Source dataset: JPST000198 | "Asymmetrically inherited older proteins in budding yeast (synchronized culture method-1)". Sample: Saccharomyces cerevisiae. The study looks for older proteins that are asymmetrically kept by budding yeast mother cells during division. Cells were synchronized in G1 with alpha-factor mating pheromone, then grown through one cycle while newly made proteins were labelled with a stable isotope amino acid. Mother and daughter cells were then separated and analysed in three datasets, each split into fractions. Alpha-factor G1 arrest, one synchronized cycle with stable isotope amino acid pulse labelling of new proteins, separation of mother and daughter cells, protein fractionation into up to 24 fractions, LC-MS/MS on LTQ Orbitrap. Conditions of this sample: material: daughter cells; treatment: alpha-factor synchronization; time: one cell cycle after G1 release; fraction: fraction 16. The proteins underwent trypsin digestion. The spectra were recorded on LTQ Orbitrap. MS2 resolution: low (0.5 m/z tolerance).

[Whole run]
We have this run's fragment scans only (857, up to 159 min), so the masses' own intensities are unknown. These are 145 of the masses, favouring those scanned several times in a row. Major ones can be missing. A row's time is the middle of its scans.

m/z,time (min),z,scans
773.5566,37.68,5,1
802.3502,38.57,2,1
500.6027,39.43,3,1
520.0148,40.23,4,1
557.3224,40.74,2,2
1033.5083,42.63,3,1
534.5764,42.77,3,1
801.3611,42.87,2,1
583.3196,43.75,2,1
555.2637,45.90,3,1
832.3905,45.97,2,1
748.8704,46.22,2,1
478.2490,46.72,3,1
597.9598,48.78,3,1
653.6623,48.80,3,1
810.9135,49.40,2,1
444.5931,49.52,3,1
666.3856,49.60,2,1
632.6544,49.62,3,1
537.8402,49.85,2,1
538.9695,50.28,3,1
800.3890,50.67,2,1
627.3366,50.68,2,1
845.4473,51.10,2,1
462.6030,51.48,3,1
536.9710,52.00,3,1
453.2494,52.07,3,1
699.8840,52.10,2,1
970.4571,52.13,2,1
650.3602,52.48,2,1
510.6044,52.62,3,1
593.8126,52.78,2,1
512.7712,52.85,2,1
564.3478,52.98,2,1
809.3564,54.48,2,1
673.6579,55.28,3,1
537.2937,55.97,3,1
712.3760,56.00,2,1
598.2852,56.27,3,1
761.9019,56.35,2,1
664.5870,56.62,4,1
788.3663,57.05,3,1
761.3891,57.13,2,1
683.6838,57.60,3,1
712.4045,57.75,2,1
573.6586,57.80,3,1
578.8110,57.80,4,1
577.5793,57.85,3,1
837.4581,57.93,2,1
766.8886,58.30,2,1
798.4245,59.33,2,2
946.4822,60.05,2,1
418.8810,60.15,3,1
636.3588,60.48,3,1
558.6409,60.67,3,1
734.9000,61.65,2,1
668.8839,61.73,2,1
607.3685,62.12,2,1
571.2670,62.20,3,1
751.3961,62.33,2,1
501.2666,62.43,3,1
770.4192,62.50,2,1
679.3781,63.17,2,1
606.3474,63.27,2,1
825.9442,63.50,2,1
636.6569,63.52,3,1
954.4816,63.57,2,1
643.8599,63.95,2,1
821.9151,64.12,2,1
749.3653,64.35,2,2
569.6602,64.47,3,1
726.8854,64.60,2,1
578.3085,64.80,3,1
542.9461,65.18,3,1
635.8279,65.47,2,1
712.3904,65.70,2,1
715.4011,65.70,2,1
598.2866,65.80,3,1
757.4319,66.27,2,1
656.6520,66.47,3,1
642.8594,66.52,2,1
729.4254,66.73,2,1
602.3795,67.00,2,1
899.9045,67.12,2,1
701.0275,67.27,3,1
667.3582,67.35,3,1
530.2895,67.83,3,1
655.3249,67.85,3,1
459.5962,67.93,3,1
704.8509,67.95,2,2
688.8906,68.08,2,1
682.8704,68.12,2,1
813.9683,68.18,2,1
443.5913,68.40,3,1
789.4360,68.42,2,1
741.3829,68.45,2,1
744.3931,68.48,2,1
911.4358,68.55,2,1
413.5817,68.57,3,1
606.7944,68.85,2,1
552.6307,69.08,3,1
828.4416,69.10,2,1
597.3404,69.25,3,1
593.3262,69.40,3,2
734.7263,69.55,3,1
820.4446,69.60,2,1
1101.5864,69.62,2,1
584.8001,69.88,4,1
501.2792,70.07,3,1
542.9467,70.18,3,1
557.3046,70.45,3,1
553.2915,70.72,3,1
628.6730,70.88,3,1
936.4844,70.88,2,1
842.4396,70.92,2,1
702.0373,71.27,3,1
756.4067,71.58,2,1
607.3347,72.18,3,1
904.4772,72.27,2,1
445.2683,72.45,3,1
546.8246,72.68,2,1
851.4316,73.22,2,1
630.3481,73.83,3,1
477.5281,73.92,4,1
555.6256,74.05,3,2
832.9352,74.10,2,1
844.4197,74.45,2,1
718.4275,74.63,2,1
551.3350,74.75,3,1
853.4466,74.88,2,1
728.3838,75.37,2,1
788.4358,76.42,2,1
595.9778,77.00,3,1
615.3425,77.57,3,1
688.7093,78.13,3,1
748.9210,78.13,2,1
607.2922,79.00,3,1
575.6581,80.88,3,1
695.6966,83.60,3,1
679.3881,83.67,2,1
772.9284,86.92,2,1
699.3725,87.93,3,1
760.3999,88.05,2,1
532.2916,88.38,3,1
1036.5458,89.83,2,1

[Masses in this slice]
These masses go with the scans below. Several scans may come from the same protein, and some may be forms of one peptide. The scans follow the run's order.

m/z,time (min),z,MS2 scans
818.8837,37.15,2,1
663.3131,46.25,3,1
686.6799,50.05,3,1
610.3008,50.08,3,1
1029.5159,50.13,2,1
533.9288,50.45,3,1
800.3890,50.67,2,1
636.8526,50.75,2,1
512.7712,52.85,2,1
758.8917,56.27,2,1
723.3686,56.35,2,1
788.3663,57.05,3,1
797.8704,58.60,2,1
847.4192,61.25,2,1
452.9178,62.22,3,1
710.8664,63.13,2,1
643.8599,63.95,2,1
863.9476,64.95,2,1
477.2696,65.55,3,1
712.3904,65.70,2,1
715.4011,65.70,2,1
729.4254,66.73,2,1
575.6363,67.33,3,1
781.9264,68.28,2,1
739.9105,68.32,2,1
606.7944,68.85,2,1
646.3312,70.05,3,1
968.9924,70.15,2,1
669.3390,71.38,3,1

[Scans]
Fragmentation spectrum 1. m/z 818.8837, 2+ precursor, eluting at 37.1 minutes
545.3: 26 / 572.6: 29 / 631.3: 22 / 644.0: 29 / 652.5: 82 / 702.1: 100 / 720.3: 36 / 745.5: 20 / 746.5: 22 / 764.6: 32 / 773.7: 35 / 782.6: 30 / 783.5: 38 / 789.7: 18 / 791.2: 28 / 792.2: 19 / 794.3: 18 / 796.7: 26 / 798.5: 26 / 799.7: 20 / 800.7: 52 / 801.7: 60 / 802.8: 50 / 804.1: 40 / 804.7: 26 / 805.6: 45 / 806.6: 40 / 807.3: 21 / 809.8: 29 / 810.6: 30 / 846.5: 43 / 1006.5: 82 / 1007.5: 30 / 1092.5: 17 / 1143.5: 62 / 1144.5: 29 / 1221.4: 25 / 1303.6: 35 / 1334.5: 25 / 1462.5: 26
Ion assignments:
| m/z | ion |
|---|---|
| 545.3 | y4 |
| 745.5 | y6 +AE |
| 846.5 | y7 +T |
| 1006.5 | y8 +C[Carbamidomethyl] |
| 1143.5 | y9 +H |
| 572.6 | y9(2+) |
| 1303.6 | y10 +C[Carbamidomethyl] |
| 652.5 | y10(2+) |
| 702.1 | y11(2+) +V |
| 783.5 | y12(2+) +Y |
| 631.3 | b5 |
| 1092.5 | b9 |
| 1221.4 | b10 +E |
| 1334.5 | b11 +I |
| 1462.5 | b12 +K |
| 809.8 | precursor-18(2+) |
| 1007.5 | y8+i |
| 1144.5 | y9+i |
Putative IDs:
- AYVC[Carbamidomethyl]HC[Carbamidomethyl]TAEEIKR (prob. 0.99)
Protein: Glutamine--tRNA ligase (GLN4, P13188)

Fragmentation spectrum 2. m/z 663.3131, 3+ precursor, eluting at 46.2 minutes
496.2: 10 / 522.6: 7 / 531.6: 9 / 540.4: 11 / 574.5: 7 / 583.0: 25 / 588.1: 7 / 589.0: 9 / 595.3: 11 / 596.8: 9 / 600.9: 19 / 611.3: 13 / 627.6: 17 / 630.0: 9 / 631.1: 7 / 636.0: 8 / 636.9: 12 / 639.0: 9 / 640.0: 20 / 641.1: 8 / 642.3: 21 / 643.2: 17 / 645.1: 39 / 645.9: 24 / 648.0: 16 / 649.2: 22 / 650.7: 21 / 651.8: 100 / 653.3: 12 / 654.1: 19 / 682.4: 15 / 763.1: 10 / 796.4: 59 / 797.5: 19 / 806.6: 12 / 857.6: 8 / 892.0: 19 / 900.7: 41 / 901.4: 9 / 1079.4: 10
Ion assignments:
| m/z | ion |
|---|---|
| 496.2 | y4 |
| 611.3 | y5 +D |
| 682.4 | y6 +A |
| 796.4 | y7 +N |
| 763.1 | y13(2+) |
| 806.6 | y14(2+) +S |
| 900.7 | y16(2+) +ST |
| 600.9 | y16(3+) |
| 1079.4 | b10 |
| 540.4 | b10(2+) |
| 596.8 | b11(2+) +I |
| 654.1 | b12(2+) +N |
| 588.1 | b11-18(2+) |
| 645.1 | b12-18(2+) |
| 797.5 | y7+i |
Putative IDs:
- TSSTSSHYNNINADLHAR (prob. 0.99)
Protein: MAP kinase kinase PBS2 (PBS2, P08018)

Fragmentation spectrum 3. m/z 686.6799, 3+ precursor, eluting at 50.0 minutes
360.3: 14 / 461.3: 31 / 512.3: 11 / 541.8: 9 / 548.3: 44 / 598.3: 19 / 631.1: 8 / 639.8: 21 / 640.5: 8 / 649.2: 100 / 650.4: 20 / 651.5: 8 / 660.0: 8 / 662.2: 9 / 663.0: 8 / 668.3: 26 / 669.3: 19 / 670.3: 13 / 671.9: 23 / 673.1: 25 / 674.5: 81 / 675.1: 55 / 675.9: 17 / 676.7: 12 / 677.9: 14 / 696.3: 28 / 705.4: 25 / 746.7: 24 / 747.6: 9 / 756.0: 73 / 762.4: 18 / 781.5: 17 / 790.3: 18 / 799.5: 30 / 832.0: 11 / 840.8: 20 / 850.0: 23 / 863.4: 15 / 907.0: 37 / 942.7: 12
Ion assignments:
| m/z | ion |
|---|---|
| 360.3 | y3 +NAR |
| 461.3 | y4 +T |
| 548.3 | y5 +S |
| 762.4 | y7 +IT |
| 863.4 | y8 +T |
| 541.8 | b11(2+) |
| 598.3 | b12(2+) +I |
| 705.4 | b14(2+) +TI |
| 756.0 | b15(2+) +T |
| 799.5 | b16(2+) +S |
| 850.0 | b17(2+) +T |
| 907.0 | b18(2+) +N |
| 942.7 | b19(2+) +A |
| 639.8 | b13-18(2+) |
Putative IDs:
- ISNAHNSESAAITITSTNAR (prob. 0.99)
Protein: Protein BFR2 (BFR2, Q06631)

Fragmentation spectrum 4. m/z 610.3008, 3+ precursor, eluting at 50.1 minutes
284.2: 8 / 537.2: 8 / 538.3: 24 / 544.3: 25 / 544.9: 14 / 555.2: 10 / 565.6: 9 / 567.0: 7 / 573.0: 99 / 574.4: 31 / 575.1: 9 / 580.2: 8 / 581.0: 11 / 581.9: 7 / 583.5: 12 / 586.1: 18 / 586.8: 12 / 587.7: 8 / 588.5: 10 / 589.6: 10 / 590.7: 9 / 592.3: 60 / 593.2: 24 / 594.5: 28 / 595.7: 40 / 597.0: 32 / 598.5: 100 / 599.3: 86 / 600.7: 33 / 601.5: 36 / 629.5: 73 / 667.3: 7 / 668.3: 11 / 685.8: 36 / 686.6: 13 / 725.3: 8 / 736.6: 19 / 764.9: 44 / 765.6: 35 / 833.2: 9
Ion assignments:
| m/z | ion |
|---|---|
| 555.2 | y4 |
| 573.0 | y10(2+) |
| 629.5 | y11(2+) +L |
| 685.8 | y12(2+) +I |
| 736.6 | y13(2+) +T |
| 764.9 | y14(2+) +G |
| 581.0 | b11(2+) |
| 538.3 | y4-17 |
| 284.2 | b2-17 |
| 667.3 | b6-18 |
| 668.3 | b6-17 |
| 725.3 | b7-17 |
| 537.2 | b10(2+) or y4-18 |
| 544.3 | y9(2+) or a5 |
Putative IDs:
- WNGTILGPPHSNHENR (prob. 0.99)
Protein: Ubiquitin-conjugating enzyme variant MMS2 (MMS2, P53152)

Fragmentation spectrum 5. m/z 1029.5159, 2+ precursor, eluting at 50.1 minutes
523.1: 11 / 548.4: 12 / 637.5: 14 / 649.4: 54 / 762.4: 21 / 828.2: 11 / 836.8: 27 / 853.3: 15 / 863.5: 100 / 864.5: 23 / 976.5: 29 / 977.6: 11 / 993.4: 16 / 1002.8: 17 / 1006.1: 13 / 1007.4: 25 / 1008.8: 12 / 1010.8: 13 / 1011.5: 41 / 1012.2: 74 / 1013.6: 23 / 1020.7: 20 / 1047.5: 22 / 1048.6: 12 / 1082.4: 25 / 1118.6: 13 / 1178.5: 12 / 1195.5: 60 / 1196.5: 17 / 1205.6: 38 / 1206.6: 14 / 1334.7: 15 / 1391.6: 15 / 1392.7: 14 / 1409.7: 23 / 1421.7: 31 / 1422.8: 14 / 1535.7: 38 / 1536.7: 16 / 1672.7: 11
Same neutral mass as scan 3, at another charge and at about the same time. Recurring here: scan 3's y5, y7 and y8.
Ion assignments:
| m/z | ion |
|---|---|
| 548.4 | y5 |
| 649.4 | y6 +T |
| 762.4 | y7 +I |
| 863.5 | y8 +T |
| 976.5 | y9 +I |
| 1047.5 | y10 +A |
| 1118.6 | y11 +A |
| 1205.6 | y12 +S |
| 1334.7 | y13 +E |
| 1421.7 | y14 +S |
| 1535.7 | y15 +N |
| 1672.7 | y16 +H |
| 836.8 | y16(2+) |
| 523.1 | b5 |
| 637.5 | b6 +N |
| 853.3 | b8 +SE |
| 1011.5 | b10 +SA |
| 1082.4 | b11 +A |
| 1195.5 | b12 +I |
| 1409.7 | b14 +TI |
| 993.4 | b10-18 |
| 1178.5 | b12-17 |
| 1391.6 | b14-18 |
| 1020.7 | precursor-18(2+) |
| 864.5 | y8+i |
| 977.6 | y9+i |
| 1048.6 | y10+i |
| 1196.5 | b12+i |
| 1206.6 | y12+i |
| 1392.7 | b14-18+i |
| 1422.8 | y14+i |
| 1536.7 | y15+i |
Putative IDs:
- ISNAHNSESAAITITSTNAR (prob. 0.99)
Protein: Protein BFR2 (BFR2, Q06631)

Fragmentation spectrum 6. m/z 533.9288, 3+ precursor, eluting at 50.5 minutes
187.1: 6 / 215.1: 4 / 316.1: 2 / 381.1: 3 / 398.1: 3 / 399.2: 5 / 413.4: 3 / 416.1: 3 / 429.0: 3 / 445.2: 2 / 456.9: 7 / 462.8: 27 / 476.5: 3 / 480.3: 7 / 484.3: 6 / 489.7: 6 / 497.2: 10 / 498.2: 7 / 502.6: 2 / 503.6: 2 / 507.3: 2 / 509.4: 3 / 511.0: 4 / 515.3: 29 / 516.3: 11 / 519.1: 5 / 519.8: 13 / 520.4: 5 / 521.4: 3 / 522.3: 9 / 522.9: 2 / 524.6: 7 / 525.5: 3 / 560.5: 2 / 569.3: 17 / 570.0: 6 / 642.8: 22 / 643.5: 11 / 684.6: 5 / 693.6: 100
Ion assignments:
| m/z | ion |
|---|---|
| 484.3 | y4 |
| 519.8 | y9(2+) |
| 569.3 | y10(2+) +V |
| 642.8 | y11(2+) +F |
| 693.6 | y12(2+) +T |
| 462.8 | y12(3+) |
| 215.1 | b2 +DV |
| 316.1 | b3 +T |
| 187.1 | a2 |
Putative IDs:
- DVTFVSHC[Carbamidomethyl]GIAHTR (prob. 0.99)
Protein: Glutamine--fructose-6-phosphate aminotransferase [isomerizing] (GFA1, P14742)

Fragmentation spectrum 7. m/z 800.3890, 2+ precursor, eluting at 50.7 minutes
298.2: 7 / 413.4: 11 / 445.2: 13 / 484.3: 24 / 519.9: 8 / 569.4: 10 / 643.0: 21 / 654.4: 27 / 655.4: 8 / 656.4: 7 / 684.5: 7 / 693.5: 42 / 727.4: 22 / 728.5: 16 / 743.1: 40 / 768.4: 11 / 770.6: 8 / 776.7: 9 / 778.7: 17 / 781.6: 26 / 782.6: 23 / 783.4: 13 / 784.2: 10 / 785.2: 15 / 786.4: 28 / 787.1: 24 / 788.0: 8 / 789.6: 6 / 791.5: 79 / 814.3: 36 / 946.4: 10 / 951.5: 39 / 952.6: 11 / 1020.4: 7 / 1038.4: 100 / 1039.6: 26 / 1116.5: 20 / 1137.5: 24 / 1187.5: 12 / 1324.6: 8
The same neutral mass as scan 6, in a different charge state and at about the same time. Shared peaks include scan 6's y4, y9(2+), y10(2+), y11(2+) and y12(2+).
Ion assignments:
| m/z | ion |
|---|---|
| 413.4 | y3 +HTR |
| 484.3 | y4 +A |
| 654.4 | y6 +GI |
| 814.3 | y7 +C[Carbamidomethyl] |
| 951.5 | y8 +H |
| 1038.4 | y9 +S |
| 519.9 | y9(2+) |
| 1137.5 | y10 +V |
| 569.4 | y10(2+) |
| 643.0 | y11(2+) +F |
| 693.5 | y12(2+) +T |
| 743.1 | y13(2+) +V |
| 786.4 | b7 |
| 946.4 | b8 +C[Carbamidomethyl] |
| 1116.5 | b10 +GI |
| 1187.5 | b11 +A |
| 1324.6 | b12 +H |
| 1020.4 | y9-18 |
| 684.5 | y12-18(2+) |
| 298.2 | b3-18 |
| 445.2 | b4-18 |
| 768.4 | b7-18 |
| 791.5 | precursor-18(2+) |
| 655.4 | y6+i |
| 952.6 | y8+i |
Putative IDs:
- DVTFVSHC[Carbamidomethyl]GIAHTR (prob. 0.99)
Protein: Glutamine--fructose-6-phosphate aminotransferase [isomerizing] (GFA1, P14742)

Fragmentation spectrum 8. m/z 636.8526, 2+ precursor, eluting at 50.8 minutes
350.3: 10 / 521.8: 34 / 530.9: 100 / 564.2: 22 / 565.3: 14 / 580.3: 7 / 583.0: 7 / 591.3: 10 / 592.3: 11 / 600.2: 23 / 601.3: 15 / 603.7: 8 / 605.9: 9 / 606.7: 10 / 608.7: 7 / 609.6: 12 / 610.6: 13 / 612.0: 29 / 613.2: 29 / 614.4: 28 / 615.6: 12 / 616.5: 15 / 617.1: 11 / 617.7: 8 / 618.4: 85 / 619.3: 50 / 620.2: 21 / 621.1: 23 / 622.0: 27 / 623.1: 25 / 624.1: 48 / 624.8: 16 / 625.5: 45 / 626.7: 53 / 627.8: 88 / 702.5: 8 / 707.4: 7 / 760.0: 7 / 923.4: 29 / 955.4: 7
Ion assignments:
| m/z | ion |
|---|---|
| 707.4 | y6 |
| 923.4 | y8 +SE |
| 530.9 | y9(2+) +H |
| 580.3 | y10(2+) +V |
| 350.3 | b3 +LVH |
| 955.4 | b8 |
| 627.8 | precursor-18(2+) |
Putative IDs:
- LVHSEYLINGK (prob. 0.99)
Protein: Signal recognition particle subunit SRP68 (SRP68, P38687)

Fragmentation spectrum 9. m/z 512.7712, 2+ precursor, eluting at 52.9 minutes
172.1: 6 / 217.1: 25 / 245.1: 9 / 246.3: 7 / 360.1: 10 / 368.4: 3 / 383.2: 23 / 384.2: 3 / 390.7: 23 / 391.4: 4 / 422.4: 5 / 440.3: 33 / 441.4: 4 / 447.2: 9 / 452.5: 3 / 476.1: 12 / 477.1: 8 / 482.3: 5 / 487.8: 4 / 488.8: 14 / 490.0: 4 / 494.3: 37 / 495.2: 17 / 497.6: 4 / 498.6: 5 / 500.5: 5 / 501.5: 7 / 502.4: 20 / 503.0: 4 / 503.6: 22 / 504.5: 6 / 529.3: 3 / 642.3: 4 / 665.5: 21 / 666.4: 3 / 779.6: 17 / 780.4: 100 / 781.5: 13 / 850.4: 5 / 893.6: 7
Ion assignments:
| m/z | ion |
|---|---|
| 502.4 | y4 |
| 665.5 | y5 +Y |
| 780.4 | y6 +D |
| 390.7 | y6(2+) |
| 893.6 | y7 +I |
| 447.2 | y7(2+) |
| 245.1 | b2 +MI |
| 360.1 | b3 +D |
| 217.1 | a2 |
| 503.6 | precursor-18(2+) |
| 666.4 | y5+i |
| 781.5 | y6+i |
Putative IDs:
- MIDYLHAR[Label:13C(6)] (prob. 0.99)
Protein: CTP synthase 1 (URA7, P28274)

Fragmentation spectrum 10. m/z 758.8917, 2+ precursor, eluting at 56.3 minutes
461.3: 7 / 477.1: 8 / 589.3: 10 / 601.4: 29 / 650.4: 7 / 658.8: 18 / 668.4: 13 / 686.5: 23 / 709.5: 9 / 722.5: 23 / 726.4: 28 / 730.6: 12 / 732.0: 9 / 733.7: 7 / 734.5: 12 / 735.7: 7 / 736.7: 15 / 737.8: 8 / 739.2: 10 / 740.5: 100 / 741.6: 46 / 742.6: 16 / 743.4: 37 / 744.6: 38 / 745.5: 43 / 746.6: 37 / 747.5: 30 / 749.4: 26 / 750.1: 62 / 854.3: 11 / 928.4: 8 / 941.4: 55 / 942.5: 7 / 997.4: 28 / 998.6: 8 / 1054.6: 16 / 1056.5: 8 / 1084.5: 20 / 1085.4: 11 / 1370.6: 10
Ion assignments:
| m/z | ion |
|---|---|
| 461.3 | y4 |
| 589.3 | y5 +Q |
| 726.4 | y6 +H |
| 854.3 | y7 +Q |
| 941.4 | y8 +S |
| 1054.6 | y9 +L |
| 601.4 | y10(2+) +F |
| 658.8 | y11(2+) +D |
| 709.5 | y12(2+) +T |
| 928.4 | b8 |
| 1056.5 | b9 +Q |
| 1370.6 | b12 +NSI |
| 750.1 | precursor-18(2+) |
| 942.5 | y8+i |
Putative IDs:
- VTDFLSQHQNSIK (prob. 0.99)
Protein: Ribosome assembly protein 1 (RIA1, P53893)

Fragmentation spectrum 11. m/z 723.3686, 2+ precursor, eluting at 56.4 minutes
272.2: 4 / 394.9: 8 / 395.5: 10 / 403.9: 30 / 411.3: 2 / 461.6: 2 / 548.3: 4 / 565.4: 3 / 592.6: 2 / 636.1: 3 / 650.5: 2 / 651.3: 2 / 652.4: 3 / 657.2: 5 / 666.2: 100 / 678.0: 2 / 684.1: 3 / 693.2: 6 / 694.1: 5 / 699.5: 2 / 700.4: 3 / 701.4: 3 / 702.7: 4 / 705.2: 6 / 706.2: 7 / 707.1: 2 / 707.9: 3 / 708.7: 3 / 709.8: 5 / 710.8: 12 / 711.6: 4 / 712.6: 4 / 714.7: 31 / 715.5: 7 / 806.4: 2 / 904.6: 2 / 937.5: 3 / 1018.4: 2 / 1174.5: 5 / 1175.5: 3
Ion assignments:
| m/z | ion |
|---|---|
| 272.2 | y2 +PR |
| 565.4 | y4 +HR |
| 403.9 | y6(2+) +QI |
| 666.2 | y10(2+) |
| 1174.5 | b9 |
| 411.3 | y3-17 |
| 548.3 | y4-17 |
| 394.9 | y6-18(2+) |
| 395.5 | y6-17(2+) |
| 904.6 | y7-17 |
| 714.7 | precursor-18(2+) |
| 1175.5 | b9+i |
Putative IDs:
- DFYVDQIHRPR (prob. 0.99)
Protein: Ceramide very long chain fatty acid hydroxylase SCS7 (SCS7, Q03529)

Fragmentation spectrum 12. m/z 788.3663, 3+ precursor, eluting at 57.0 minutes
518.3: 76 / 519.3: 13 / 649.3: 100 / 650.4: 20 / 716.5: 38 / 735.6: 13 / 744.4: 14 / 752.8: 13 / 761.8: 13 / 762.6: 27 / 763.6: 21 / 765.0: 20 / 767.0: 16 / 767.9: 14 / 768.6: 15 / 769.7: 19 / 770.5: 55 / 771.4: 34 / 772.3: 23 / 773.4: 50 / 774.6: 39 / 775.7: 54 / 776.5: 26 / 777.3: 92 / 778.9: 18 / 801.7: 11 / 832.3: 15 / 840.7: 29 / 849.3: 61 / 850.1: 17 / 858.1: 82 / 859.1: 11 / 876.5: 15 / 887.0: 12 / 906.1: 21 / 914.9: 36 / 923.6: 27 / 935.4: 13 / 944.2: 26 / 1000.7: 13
Ion assignments:
| m/z | ion |
|---|---|
| 518.3 | y5 |
| 649.3 | y6 +M |
| 876.5 | y8 +NL |
| 887.0 | y16(2+) |
| 944.2 | y17(2+) +N |
| 1000.7 | y18(2+) +I |
| 801.7 | b14(2+) |
| 858.1 | b15(2+) +L |
| 923.6 | b16(2+) +M |
| 735.6 | b13-18(2+) |
| 744.4 | b13(2+) or y7-18 |
| 519.3 | y5+i |
| 650.4 | y6+i |
Putative IDs:
- LSYINTHNSNDNNNLMGSQAR (prob. 0.90)
Protein: Retrograde regulation protein 3 (RTG3, P38165)

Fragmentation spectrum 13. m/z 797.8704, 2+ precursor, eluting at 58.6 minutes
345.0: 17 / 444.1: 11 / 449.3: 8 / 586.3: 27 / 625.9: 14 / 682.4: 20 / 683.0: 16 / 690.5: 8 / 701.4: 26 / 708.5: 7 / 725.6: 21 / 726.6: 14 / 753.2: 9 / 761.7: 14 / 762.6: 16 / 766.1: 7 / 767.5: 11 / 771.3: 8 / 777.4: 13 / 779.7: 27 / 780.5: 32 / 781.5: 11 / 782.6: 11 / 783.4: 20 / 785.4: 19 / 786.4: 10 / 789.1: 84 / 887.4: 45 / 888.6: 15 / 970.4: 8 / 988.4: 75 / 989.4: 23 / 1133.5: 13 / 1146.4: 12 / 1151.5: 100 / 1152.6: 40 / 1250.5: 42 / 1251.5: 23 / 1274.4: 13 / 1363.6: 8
Ion assignments:
| m/z | ion |
|---|---|
| 449.3 | y4 |
| 586.3 | y5 +H |
| 701.4 | y6 +D |
| 887.4 | y7 +W |
| 988.4 | y8 +T |
| 1151.5 | y9 +Y |
| 1250.5 | y10 +V |
| 625.9 | y10(2+) |
| 1363.6 | y11 +I |
| 682.4 | y11(2+) |
| 762.6 | y12(2+) +C[Carbamidomethyl] |
| 345.0 | b3 +AC[Carbamidomethyl]I |
| 444.1 | b4 +V |
| 708.5 | b6 +YT |
| 1146.4 | b9 +WDH |
| 1274.4 | b10 +Q |
| 970.4 | y8-18 |
| 1133.5 | y9-18 |
| 690.5 | b6-18 |
| 789.1 | precursor-18(2+) |
| 888.6 | y7+i |
| 989.4 | y8+i |
| 1152.6 | y9+i |
| 1251.5 | y10+i |
Putative IDs:
- AC[Carbamidomethyl]IVYTWDHQSSK (prob. 0.99)
Protein: Protein SLA2 (SLA2, P33338)

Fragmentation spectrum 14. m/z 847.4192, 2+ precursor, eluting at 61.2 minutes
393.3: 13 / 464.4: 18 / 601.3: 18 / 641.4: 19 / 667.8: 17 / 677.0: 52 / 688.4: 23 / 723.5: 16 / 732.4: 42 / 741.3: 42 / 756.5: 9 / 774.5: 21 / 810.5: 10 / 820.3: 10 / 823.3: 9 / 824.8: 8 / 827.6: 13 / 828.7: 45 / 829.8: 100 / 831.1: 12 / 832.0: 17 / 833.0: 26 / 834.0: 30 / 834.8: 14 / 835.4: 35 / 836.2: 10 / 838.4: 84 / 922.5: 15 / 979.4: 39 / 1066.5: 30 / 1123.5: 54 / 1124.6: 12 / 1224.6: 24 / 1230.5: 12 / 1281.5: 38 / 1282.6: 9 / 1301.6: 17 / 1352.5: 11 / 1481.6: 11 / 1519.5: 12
Ion assignments:
| m/z | ion |
|---|---|
| 393.3 | y3 +FAR |
| 464.4 | y4 +A |
| 601.3 | y5 +H |
| 688.4 | y6 +S |
| 835.4 | y7 +F |
| 922.5 | y8 +S |
| 979.4 | y9 +G |
| 1066.5 | y10 +S |
| 1123.5 | y11 +G |
| 1224.6 | y12 +T |
| 1281.5 | y13 +G |
| 641.4 | y13(2+) |
| 1352.5 | y14 +A |
| 677.0 | y14(2+) |
| 1481.6 | y15 +E |
| 741.3 | y15(2+) |
| 1230.5 | b13 |
| 1301.6 | b14 +A |
| 667.8 | y14-18(2+) |
| 732.4 | y15-18(2+) |
| 838.4 | precursor-18(2+) |
| 836.2 | y7+i |
| 1124.6 | y11+i |
| 1282.6 | y13+i |
Putative IDs:
- VIEAGTGSGSFSHAFAR (prob. 0.99)
Protein: tRNA (adenine(58)-N(1))-methyltransferase catalytic subunit TRM61 (GCD14, P46959)

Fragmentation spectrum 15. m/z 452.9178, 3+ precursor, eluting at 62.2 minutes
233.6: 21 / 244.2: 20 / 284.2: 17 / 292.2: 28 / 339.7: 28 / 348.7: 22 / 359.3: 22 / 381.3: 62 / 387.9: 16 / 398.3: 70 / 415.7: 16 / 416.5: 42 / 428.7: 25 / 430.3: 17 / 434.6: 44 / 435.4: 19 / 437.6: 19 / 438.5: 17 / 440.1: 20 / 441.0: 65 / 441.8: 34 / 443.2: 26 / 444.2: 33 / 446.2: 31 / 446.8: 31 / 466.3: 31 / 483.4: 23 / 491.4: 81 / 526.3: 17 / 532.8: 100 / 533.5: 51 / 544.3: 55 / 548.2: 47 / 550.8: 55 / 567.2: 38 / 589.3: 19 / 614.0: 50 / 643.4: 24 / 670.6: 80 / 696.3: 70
Ion assignments: -
Putative IDs: unidentified

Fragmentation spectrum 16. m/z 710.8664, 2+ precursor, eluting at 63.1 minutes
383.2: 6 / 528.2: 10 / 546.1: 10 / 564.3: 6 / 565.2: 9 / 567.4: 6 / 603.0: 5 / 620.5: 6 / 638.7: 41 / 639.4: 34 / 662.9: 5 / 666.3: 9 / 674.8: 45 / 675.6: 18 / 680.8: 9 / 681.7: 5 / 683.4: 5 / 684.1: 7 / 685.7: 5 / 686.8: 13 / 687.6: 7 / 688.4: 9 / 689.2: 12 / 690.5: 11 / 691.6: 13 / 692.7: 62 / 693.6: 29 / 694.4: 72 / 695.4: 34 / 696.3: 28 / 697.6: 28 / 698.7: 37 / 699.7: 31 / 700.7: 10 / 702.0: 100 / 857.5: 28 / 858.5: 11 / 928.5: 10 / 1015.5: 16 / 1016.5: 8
Ion assignments:
| m/z | ion |
|---|---|
| 383.2 | y3 +AHR |
| 694.4 | y6 +PTL |
| 857.5 | y7 +Y |
| 928.5 | y8 +A |
| 1015.5 | y9 +S |
| 565.2 | y10(2+) +L |
| 564.3 | b5 |
| 702.0 | precursor-18(2+) |
| 695.4 | y6+i |
| 858.5 | y7+i |
| 1016.5 | y9+i |
Putative IDs:
- EYLSAYPTLAHR (prob. 0.99)
Protein: Serine/threonine-protein phosphatase PP-Z2 (PPZ2, P33329)

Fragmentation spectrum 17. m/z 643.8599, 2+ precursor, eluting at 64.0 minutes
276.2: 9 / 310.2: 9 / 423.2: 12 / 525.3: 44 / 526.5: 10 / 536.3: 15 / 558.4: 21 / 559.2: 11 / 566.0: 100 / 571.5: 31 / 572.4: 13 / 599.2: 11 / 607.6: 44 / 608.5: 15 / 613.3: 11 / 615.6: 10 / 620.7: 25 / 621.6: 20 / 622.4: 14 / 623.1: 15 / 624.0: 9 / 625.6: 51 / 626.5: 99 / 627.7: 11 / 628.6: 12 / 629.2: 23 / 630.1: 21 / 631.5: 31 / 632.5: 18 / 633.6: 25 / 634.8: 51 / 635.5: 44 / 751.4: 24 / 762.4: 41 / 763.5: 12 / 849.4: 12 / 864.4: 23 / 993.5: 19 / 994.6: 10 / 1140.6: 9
Ion assignments:
| m/z | ion |
|---|---|
| 310.2 | y2 +YK |
| 525.3 | y4 +SQ |
| 751.4 | y6 +LL |
| 864.4 | y7 +L |
| 993.5 | y8 +E |
| 566.0 | y9(2+) +H |
| 615.6 | y10(2+) +V |
| 423.2 | b4 |
| 536.3 | b5 +L |
| 762.4 | b7 +LL |
| 849.4 | b8 +S |
| 1140.6 | b10 +QY |
| 276.2 | b3-18 |
| 634.8 | precursor-18(2+) |
| 763.5 | b7+i |
| 994.6 | y8+i |
Putative IDs:
- GVHELLLSQYK (prob. 0.99)
Protein: Ribosome assembly protein 1 (RIA1, P53893)

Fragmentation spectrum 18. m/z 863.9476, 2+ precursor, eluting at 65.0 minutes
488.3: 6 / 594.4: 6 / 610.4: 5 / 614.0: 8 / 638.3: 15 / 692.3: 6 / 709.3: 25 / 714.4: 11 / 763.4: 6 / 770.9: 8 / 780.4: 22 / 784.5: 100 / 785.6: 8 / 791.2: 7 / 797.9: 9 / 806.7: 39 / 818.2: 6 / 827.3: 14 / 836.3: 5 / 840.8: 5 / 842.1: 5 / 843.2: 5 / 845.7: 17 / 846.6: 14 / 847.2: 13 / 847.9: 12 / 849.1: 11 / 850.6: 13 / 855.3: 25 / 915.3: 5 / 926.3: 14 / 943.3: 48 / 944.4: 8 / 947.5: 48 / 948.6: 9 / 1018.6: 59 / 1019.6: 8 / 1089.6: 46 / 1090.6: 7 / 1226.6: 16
Ion assignments:
| m/z | ion |
|---|---|
| 488.3 | y4 |
| 784.5 | y7 +PQA |
| 947.5 | y8 +Y |
| 1018.6 | y9 +A |
| 1089.6 | y10 +A |
| 1226.6 | y11 +H |
| 614.0 | y11(2+) |
| 714.4 | y13(2+) +SN |
| 770.9 | y14(2+) +I |
| 806.7 | y15(2+) +A |
| 638.3 | b6 |
| 709.3 | b7 +A |
| 780.4 | b8 +A |
| 943.3 | b9 +Y |
| 692.3 | b7-17 |
| 763.4 | b8-17 |
| 926.3 | b9-17 |
| 610.4 | a6 |
| 855.3 | precursor-18(2+) |
| 785.6 | y7+i |
| 944.4 | b9+i |
| 948.6 | y8+i |
| 1019.6 | y9+i |
| 1090.6 | y10+i |
Putative IDs:
- DAISNHAAYPQASLIR (prob. 0.99)
Protein: DNA polymerase alpha subunit B (POL12, P38121)

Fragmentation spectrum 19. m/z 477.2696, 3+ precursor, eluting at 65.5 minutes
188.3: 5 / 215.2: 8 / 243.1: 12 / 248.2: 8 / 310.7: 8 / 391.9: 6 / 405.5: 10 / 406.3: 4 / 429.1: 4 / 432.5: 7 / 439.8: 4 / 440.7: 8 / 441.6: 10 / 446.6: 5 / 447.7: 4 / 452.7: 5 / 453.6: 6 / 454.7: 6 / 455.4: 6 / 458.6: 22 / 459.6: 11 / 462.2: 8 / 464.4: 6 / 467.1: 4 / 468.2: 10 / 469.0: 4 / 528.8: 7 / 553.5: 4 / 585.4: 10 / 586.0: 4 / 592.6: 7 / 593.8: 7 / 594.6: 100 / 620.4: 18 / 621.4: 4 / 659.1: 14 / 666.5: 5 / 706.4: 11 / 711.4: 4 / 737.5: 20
Ion assignments:
| m/z | ion |
|---|---|
| 620.4 | y6 |
| 310.7 | y6(2+) |
| 429.1 | y8(2+) +HV |
| 528.8 | y10(2+) +VT |
| 594.6 | y11(2+) +M |
| 659.1 | y12(2+) +E |
| 243.1 | b2 +IE |
| 711.4 | b6 |
| 405.5 | b7(2+) +V |
| 585.4 | y11-18(2+) |
| 215.2 | a2 |
| 621.4 | y6+i |
Putative IDs:
- IEMVTHVPSALAR[Label:13C(6)] (prob. 0.99)
Protein: GPI transamidase component GPI16 (GPI16, P38875)

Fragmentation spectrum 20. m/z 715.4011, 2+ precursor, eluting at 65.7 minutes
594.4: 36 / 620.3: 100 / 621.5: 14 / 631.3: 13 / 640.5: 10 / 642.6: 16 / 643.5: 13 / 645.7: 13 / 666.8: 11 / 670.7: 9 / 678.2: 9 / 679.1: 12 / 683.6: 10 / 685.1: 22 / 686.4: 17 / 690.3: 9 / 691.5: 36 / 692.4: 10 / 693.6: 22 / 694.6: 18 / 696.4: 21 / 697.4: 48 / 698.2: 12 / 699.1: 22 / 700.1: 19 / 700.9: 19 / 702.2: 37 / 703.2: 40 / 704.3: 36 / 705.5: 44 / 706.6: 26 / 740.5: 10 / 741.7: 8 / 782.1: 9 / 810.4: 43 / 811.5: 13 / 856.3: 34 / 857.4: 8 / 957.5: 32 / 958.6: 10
Ion assignments:
| m/z | ion |
|---|---|
| 620.3 | y6 |
| 856.3 | y8 +HV |
| 957.5 | y9 +T |
| 594.4 | y11(2+) +MV |
| 810.4 | b7 |
| 811.5 | b7+i |
| 857.4 | y8+i |
| 958.6 | y9+i |
Putative IDs:
- IEMVTHVPSALAR[Label:13C(6)] (prob. 0.40)
- other (prob. 0.60)
Protein: GPI transamidase component GPI16 (GPI16, P38875), if the peptide is right

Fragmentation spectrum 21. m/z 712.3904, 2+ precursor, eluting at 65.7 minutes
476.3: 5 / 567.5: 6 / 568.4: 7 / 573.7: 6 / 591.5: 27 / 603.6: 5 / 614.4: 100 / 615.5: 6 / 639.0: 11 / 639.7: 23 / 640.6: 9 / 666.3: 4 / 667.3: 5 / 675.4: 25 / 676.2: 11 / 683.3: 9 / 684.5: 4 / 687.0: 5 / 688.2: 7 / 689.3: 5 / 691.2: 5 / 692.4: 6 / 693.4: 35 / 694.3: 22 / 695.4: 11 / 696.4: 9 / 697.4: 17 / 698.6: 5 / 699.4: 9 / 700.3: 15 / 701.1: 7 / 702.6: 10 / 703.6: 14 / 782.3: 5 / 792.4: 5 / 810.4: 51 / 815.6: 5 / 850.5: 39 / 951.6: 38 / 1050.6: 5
Ion assignments:
| m/z | ion |
|---|---|
| 614.4 | y6 |
| 850.5 | y8 +HV |
| 951.6 | y9 +T |
| 476.3 | y9(2+) |
| 1050.6 | y10 +V |
| 591.5 | y11(2+) +M |
| 810.4 | b7 |
| 693.4 | b6-18 |
| 792.4 | b7-18 |
| 703.6 | precursor-18(2+) |
| 615.5 | y6+i |
Putative IDs:
- IEMVTHVPSALAR (prob. 0.90)
Protein: GPI transamidase component GPI16 (GPI16, P38875)

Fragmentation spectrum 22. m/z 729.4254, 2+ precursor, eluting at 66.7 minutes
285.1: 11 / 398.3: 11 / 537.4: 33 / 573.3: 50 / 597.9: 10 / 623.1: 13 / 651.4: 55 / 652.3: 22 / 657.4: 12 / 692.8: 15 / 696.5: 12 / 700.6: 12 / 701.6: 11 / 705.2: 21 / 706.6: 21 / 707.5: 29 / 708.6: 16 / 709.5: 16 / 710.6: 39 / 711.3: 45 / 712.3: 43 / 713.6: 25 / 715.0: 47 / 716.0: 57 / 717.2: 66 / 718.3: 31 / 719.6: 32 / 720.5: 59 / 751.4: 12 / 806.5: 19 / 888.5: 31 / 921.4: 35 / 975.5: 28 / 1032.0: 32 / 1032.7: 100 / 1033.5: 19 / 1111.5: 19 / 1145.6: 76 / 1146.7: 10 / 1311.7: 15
Ion assignments: -
Putative IDs: no reliable match

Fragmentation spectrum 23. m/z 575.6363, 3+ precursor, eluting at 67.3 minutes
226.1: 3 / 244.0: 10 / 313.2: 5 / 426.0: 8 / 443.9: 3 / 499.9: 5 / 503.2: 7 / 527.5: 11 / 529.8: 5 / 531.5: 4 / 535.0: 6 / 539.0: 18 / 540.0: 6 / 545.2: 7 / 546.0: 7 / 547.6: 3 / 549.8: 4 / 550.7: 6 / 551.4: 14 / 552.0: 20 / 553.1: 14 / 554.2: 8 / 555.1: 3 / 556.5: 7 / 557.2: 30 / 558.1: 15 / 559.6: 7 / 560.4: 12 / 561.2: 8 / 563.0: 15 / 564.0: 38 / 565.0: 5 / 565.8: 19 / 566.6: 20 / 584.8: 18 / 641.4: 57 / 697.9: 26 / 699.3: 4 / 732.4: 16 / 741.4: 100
Ion assignments:
| m/z | ion |
|---|---|
| 699.3 | y6 |
| 499.9 | y9(2+) +NGQ |
| 556.5 | y10(2+) +L |
| 584.8 | y11(2+) +G |
| 641.4 | y12(2+) +L |
| 697.9 | y13(2+) +L |
| 741.4 | y14(2+) +S |
| 244.0 | b2 +DQ |
| 732.4 | y14-18(2+) |
| 226.1 | b2-18 |
| 313.2 | b3-18 |
| 557.2 | b11(2+) or b5 |
Putative IDs:
- DQSLLGLNGQSISQHK (prob. 0.90)
Protein: Mannan polymerase complexes subunit MNN9 (MNN9, P39107)

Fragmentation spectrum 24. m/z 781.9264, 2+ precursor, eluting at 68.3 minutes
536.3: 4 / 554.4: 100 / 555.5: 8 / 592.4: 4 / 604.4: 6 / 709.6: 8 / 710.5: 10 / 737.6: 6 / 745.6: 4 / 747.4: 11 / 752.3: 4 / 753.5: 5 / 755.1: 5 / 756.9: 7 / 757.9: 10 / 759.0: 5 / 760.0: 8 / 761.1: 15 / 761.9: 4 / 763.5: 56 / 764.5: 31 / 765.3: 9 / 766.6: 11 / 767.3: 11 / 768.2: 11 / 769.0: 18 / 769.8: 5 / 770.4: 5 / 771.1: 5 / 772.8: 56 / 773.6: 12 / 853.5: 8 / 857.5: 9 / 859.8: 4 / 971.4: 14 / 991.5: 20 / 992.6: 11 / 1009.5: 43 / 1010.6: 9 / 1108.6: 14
Ion assignments:
| m/z | ion |
|---|---|
| 554.4 | y5 |
| 710.5 | y7 +GV |
| 857.5 | y8 +F |
| 971.4 | y9 +N |
| 1108.6 | y10 +H |
| 604.4 | y11(2+) +V |
| 592.4 | b5 |
| 853.5 | b7 +NF |
| 1009.5 | b9 +GV |
| 536.3 | y5-18 |
| 991.5 | b9-18 |
| 772.8 | precursor-18(2+) |
| 555.5 | y5+i |
| 992.6 | b9-18+i |
| 1010.6 | b9+i |
Putative IDs:
- ELLVHNFGVPPNAR (prob. 0.90)
Protein: Ribosome biogenesis protein BRX1 (BRX1, Q08235)

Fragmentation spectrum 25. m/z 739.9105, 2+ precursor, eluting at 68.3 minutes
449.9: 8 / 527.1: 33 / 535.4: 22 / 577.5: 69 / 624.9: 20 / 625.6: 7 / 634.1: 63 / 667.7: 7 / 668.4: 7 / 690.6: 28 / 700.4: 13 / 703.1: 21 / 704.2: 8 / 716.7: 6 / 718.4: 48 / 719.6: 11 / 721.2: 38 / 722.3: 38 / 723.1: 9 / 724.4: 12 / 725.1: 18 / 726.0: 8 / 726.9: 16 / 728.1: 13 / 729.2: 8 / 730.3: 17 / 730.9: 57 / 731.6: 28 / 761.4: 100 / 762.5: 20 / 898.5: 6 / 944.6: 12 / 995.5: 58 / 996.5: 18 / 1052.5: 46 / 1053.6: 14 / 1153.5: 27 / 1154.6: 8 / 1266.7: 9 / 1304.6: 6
Ion assignments:
| m/z | ion |
|---|---|
| 535.4 | y4 |
| 761.4 | y6 +PE |
| 898.5 | y7 +H |
| 449.9 | y7(2+) |
| 995.5 | y8 +P |
| 1052.5 | y9 +G |
| 527.1 | y9(2+) |
| 1153.5 | y10 +T |
| 577.5 | y10(2+) |
| 1266.7 | y11 +L |
| 634.1 | y11(2+) |
| 690.6 | y12(2+) +L |
| 718.4 | b7 |
| 944.6 | b9 +PE |
| 1304.6 | b12 +FNV |
| 624.9 | y11-18(2+) |
| 700.4 | b7-18 |
| 730.9 | precursor-18(2+) |
| 762.5 | y6+i |
| 996.5 | y8+i |
| 1053.6 | y9+i |
| 1154.6 | y10+i |
Putative IDs:
- VLLTGPHPEFNVR (prob. 0.99)
Protein: Biotin--protein ligase (BPL1, P48445)

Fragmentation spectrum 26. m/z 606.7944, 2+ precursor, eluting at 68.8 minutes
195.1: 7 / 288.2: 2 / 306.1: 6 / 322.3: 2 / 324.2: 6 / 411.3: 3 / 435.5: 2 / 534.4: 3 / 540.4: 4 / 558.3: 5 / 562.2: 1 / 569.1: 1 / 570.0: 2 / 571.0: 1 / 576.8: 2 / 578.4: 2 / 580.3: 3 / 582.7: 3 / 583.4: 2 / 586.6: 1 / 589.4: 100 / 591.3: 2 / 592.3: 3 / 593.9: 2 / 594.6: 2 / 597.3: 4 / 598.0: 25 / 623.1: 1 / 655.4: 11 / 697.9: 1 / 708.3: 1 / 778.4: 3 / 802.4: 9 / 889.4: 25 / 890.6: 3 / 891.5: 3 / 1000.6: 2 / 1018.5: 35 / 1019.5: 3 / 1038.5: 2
Ion assignments:
| m/z | ion |
|---|---|
| 435.5 | y3 +IFR |
| 655.4 | y5 +GY |
| 802.4 | y6 +F |
| 889.4 | y7 +S |
| 1018.5 | y8 +E |
| 578.4 | y9(2+) +H |
| 195.1 | b2 +GH |
| 324.2 | b3 +E |
| 411.3 | b4 +S |
| 558.3 | b5 +F |
| 778.4 | b7 +GY |
| 891.5 | b8 +I |
| 1038.5 | b9 +F |
| 580.3 | y4-18 |
| 306.1 | b3-18 |
| 540.4 | b5-18 |
| 597.3 | b6-18 |
| 598.0 | precursor-18(2+) |
| 890.6 | y7+i |
| 1019.5 | y8+i |
Putative IDs:
- GHESFGYIFR (prob. 0.99)
Protein: 3'(2'),5'-bisphosphate nucleotidase (MET22, P32179)

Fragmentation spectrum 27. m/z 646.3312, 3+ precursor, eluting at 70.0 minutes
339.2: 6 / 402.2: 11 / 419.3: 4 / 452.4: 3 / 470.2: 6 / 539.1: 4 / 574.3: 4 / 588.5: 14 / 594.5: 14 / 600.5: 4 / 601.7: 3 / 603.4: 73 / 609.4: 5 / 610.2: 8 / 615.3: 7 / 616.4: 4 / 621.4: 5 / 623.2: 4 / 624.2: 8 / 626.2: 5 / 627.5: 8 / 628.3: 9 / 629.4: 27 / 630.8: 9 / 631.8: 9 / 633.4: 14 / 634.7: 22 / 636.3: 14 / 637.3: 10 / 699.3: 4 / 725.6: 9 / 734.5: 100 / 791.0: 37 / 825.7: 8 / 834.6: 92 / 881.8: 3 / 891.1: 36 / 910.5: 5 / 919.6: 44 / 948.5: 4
Ion assignments:
| m/z | ion |
|---|---|
| 948.5 | y8 |
| 539.1 | y9(2+) +Q |
| 588.5 | y10(2+) +V |
| 734.5 | y12(2+) +YE |
| 791.0 | y13(2+) +L |
| 834.6 | y14(2+) +S |
| 891.1 | y15(2+) +L |
| 594.5 | y15(3+) |
| 919.6 | y16(2+) +G |
| 470.2 | b5 |
| 633.4 | b6 +Y |
| 910.5 | y16-18(2+) |
| 339.2 | b4-18 |
| 452.4 | b5-18 |
| 615.3 | b6-18 |
Putative IDs:
- VGLSLYEVQYNTHTNAK (prob. 0.99)
Protein: Retrograde regulation protein 2 (RTG2, P32608)

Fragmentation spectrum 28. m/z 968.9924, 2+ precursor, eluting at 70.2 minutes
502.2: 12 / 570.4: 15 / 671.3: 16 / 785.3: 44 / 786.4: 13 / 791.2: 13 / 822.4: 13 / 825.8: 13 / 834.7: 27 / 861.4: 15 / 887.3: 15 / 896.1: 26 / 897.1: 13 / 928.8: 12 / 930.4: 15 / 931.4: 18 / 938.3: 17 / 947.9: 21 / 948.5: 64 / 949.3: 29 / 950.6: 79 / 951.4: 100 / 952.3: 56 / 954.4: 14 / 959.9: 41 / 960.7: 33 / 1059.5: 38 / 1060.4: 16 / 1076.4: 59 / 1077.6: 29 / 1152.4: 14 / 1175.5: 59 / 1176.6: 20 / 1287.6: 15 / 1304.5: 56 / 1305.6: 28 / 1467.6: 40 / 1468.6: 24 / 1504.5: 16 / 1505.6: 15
Ion assignments:
| m/z | ion |
|---|---|
| 570.4 | y5 |
| 671.3 | y6 +T |
| 785.3 | y7 +N |
| 948.5 | y8 +Y |
| 1076.4 | y9 +Q |
| 1175.5 | y10 +V |
| 1304.5 | y11 +E |
| 1467.6 | y12 +Y |
| 791.2 | y13(2+) +L |
| 861.4 | b8 |
| 1152.4 | b10 +QY |
| 930.4 | y8-18 |
| 931.4 | y8-17 |
| 1287.6 | y11-17 |
| 959.9 | precursor-18(2+) |
| 786.4 | y7+i |
| 949.3 | y8+i |
| 1077.6 | y9+i |
| 1176.6 | y10+i |
| 1305.6 | y11+i |
| 1468.6 | y12+i |
Putative IDs:
- VGLSLYEVQYNTHTNAK (prob. 0.99)
Protein: Retrograde regulation protein 2 (RTG2, P32608)

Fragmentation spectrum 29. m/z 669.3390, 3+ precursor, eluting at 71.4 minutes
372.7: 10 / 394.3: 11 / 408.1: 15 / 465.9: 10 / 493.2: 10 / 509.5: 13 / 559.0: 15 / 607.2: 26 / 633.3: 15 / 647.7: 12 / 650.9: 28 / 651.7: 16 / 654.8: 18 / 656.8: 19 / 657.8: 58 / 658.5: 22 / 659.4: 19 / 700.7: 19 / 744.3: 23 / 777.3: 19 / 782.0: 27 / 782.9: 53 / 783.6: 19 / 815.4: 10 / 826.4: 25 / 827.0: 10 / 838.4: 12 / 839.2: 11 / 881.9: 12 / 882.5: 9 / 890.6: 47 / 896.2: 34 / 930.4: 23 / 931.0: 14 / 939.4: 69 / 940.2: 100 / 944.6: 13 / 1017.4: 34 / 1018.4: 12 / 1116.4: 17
Ion assignments:
| m/z | ion |
|---|---|
| 493.2 | y4 |
| 744.3 | y6 +HN |
| 815.4 | y7 +A |
| 408.1 | y7(2+) |
| 465.9 | y8(2+) +D |
| 1017.4 | y9 +S |
| 509.5 | y9(2+) |
| 1116.4 | y10 +V |
| 559.0 | y10(2+) |
| 650.9 | y12(2+) +AI |
| 782.0 | y14(2+) +YV |
| 838.4 | y15(2+) +I |
| 896.2 | y16(2+) +D |
| 939.4 | y17(2+) +S |
| 777.3 | b7 |
| 890.6 | b8 +I |
| 372.7 | y6(2+) or y10(3+) |
| 607.2 | y5 or b5 |
| 700.7 | y13(2+) or b13(2+) |
| 930.4 | y8 or b17(2+) |
| 1018.4 | y9+i |
Putative IDs:
- KSDIYVAIVSDAHNVC[Carbamidomethyl]SK (prob. 0.99)
Protein: Rab GDP-dissociation inhibitor (GDI1, P39958)

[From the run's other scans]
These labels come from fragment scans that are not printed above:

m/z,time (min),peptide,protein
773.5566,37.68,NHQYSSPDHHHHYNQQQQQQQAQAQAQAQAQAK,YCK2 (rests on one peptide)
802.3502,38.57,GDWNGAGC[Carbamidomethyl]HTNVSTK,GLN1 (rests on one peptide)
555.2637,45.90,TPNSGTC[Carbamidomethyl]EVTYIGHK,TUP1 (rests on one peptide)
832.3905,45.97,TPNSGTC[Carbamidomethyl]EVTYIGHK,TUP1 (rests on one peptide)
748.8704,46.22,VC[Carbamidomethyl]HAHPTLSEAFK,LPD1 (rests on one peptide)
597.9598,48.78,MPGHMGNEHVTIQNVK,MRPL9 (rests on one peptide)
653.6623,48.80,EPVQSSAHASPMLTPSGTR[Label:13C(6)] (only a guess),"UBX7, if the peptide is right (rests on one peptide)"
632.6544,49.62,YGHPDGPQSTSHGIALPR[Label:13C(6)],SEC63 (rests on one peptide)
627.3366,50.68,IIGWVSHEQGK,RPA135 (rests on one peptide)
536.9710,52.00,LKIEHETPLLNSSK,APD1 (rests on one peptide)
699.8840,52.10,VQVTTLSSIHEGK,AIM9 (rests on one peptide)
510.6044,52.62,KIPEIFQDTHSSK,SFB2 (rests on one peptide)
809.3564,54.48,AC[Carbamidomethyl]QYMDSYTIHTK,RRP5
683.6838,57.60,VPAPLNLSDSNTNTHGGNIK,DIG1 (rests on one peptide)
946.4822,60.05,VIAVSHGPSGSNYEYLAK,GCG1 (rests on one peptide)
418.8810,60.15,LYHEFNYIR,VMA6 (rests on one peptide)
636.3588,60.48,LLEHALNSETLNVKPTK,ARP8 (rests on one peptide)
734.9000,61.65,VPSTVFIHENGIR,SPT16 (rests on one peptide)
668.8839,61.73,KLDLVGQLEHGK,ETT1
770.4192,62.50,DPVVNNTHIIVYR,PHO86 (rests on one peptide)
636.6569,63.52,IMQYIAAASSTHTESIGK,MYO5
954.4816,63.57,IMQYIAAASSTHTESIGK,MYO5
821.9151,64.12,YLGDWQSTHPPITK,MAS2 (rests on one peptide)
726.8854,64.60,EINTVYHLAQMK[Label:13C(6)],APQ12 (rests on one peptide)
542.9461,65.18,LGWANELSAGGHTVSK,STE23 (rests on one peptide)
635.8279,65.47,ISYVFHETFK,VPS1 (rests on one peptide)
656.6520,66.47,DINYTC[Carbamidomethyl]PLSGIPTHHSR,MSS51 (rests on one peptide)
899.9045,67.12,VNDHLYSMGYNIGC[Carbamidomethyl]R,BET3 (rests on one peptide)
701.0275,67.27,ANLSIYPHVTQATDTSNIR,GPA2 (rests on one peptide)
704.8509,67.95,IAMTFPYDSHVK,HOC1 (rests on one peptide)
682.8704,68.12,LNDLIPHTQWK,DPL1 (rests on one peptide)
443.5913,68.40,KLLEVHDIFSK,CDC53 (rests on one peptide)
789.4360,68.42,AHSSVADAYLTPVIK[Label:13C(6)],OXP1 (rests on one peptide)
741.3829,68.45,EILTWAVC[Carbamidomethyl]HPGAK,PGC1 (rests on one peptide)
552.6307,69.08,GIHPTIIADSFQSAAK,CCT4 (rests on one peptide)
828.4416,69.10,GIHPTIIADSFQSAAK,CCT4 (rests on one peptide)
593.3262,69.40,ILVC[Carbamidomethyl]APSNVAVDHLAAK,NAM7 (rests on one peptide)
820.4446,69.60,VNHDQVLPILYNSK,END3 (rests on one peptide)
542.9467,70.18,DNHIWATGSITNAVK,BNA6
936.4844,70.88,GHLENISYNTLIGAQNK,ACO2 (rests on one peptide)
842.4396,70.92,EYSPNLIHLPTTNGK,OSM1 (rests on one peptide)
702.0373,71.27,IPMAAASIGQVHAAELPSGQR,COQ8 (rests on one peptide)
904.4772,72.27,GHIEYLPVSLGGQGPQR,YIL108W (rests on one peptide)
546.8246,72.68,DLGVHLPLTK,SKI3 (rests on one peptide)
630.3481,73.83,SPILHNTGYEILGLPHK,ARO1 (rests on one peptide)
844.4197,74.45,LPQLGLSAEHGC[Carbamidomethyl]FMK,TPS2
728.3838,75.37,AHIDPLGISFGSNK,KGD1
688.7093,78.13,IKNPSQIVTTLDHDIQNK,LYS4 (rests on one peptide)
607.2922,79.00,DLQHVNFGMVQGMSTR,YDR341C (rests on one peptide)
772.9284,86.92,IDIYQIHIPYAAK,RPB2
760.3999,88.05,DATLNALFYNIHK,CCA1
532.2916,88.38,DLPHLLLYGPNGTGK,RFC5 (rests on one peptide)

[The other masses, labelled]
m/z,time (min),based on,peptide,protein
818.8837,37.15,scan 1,AYVC[Carbamidomethyl]HC[Carbamidomethyl]TAEEIKR,GLN4
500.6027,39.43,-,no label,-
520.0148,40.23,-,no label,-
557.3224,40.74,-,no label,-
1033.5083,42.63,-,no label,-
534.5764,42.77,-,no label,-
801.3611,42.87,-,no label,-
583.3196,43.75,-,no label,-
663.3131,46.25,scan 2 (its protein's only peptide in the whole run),TSSTSSHYNNINADLHAR,PBS2 (rests on one peptide)
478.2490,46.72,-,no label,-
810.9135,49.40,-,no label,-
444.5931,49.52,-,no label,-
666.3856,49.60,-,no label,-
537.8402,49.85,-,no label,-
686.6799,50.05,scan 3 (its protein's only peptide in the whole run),ISNAHNSESAAITITSTNAR,BFR2 (rests on one peptide)
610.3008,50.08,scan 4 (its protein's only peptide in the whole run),WNGTILGPPHSNHENR,MMS2 (rests on one peptide)
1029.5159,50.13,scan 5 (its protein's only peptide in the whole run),ISNAHNSESAAITITSTNAR,BFR2 (rests on one peptide)
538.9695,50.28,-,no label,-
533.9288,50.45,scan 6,DVTFVSHC[Carbamidomethyl]GIAHTR,GFA1
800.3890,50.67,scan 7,DVTFVSHC[Carbamidomethyl]GIAHTR,GFA1
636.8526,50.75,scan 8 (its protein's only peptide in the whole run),LVHSEYLINGK,SRP68 (rests on one peptide)
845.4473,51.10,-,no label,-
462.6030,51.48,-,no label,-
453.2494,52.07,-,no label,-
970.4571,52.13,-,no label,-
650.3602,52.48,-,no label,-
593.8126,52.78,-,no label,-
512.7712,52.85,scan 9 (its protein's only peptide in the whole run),MIDYLHAR[Label:13C(6)],URA7 (rests on one peptide)
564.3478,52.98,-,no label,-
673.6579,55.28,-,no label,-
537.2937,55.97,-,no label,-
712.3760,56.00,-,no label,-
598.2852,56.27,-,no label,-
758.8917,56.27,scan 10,VTDFLSQHQNSIK,RIA1
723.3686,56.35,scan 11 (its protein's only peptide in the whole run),DFYVDQIHRPR,SCS7 (rests on one peptide)
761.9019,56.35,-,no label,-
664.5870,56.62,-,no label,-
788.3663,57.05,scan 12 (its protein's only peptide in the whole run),LSYINTHNSNDNNNLMGSQAR,RTG3 (rests on one peptide)
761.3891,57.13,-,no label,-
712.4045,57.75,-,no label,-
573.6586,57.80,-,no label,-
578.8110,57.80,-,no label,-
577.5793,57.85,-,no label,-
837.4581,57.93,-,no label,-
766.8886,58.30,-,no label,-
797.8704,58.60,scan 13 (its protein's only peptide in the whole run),AC[Carbamidomethyl]IVYTWDHQSSK,SLA2 (rests on one peptide)
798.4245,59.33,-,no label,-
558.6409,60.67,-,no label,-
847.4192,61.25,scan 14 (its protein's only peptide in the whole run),VIEAGTGSGSFSHAFAR,GCD14 (rests on one peptide)
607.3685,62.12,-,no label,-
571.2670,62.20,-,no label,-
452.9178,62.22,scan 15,no label,-
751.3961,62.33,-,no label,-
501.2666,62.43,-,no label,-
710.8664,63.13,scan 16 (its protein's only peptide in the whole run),EYLSAYPTLAHR,PPZ2 (rests on one peptide)
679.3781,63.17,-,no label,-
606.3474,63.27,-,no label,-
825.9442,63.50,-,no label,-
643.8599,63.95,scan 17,GVHELLLSQYK,RIA1
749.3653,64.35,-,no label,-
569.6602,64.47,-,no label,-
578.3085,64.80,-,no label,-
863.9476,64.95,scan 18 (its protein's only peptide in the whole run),DAISNHAAYPQASLIR,POL12 (rests on one peptide)
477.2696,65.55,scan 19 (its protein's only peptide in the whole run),IEMVTHVPSALAR[Label:13C(6)],GPI16 (rests on one peptide)
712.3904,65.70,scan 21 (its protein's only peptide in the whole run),IEMVTHVPSALAR,GPI16 (rests on one peptide)
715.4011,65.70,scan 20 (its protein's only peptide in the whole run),IEMVTHVPSALAR[Label:13C(6)] (only a guess),"GPI16, if the peptide is right (rests on one peptide)"
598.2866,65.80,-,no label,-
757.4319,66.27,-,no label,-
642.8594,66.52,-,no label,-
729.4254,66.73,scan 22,no label,-
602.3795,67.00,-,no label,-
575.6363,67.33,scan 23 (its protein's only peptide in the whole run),DQSLLGLNGQSISQHK,MNN9 (rests on one peptide)
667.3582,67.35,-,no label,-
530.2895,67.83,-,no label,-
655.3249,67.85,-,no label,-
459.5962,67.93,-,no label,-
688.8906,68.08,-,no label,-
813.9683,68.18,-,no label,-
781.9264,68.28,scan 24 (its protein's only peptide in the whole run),ELLVHNFGVPPNAR,BRX1 (rests on one peptide)
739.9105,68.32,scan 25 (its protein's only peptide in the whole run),VLLTGPHPEFNVR,BPL1 (rests on one peptide)
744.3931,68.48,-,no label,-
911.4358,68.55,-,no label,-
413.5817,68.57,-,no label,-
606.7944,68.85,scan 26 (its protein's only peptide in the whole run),GHESFGYIFR,MET22 (rests on one peptide)
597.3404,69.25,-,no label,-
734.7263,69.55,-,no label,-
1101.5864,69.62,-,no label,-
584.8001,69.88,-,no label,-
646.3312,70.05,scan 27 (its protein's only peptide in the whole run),VGLSLYEVQYNTHTNAK,RTG2 (rests on one peptide)
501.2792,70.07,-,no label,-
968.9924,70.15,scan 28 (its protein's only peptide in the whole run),VGLSLYEVQYNTHTNAK,RTG2 (rests on one peptide)
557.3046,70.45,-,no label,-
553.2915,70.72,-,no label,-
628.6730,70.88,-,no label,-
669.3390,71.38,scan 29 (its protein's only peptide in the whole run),KSDIYVAIVSDAHNVC[Carbamidomethyl]SK,GDI1 (rests on one peptide)
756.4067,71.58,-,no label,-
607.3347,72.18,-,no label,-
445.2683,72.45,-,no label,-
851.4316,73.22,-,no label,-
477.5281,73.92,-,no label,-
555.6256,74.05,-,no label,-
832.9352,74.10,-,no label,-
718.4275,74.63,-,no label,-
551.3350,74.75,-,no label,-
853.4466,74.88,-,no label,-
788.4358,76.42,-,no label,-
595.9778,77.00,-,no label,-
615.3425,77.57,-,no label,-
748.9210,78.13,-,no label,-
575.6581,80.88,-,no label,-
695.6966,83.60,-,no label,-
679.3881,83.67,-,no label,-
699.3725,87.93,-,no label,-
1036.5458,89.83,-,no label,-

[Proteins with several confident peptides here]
- Scans 10 and 17: 2 peptides of Ribosome assembly protein 1 (RIA1, P53893). These scans cover residues 774-784 and 796-808 of its 1110 residues.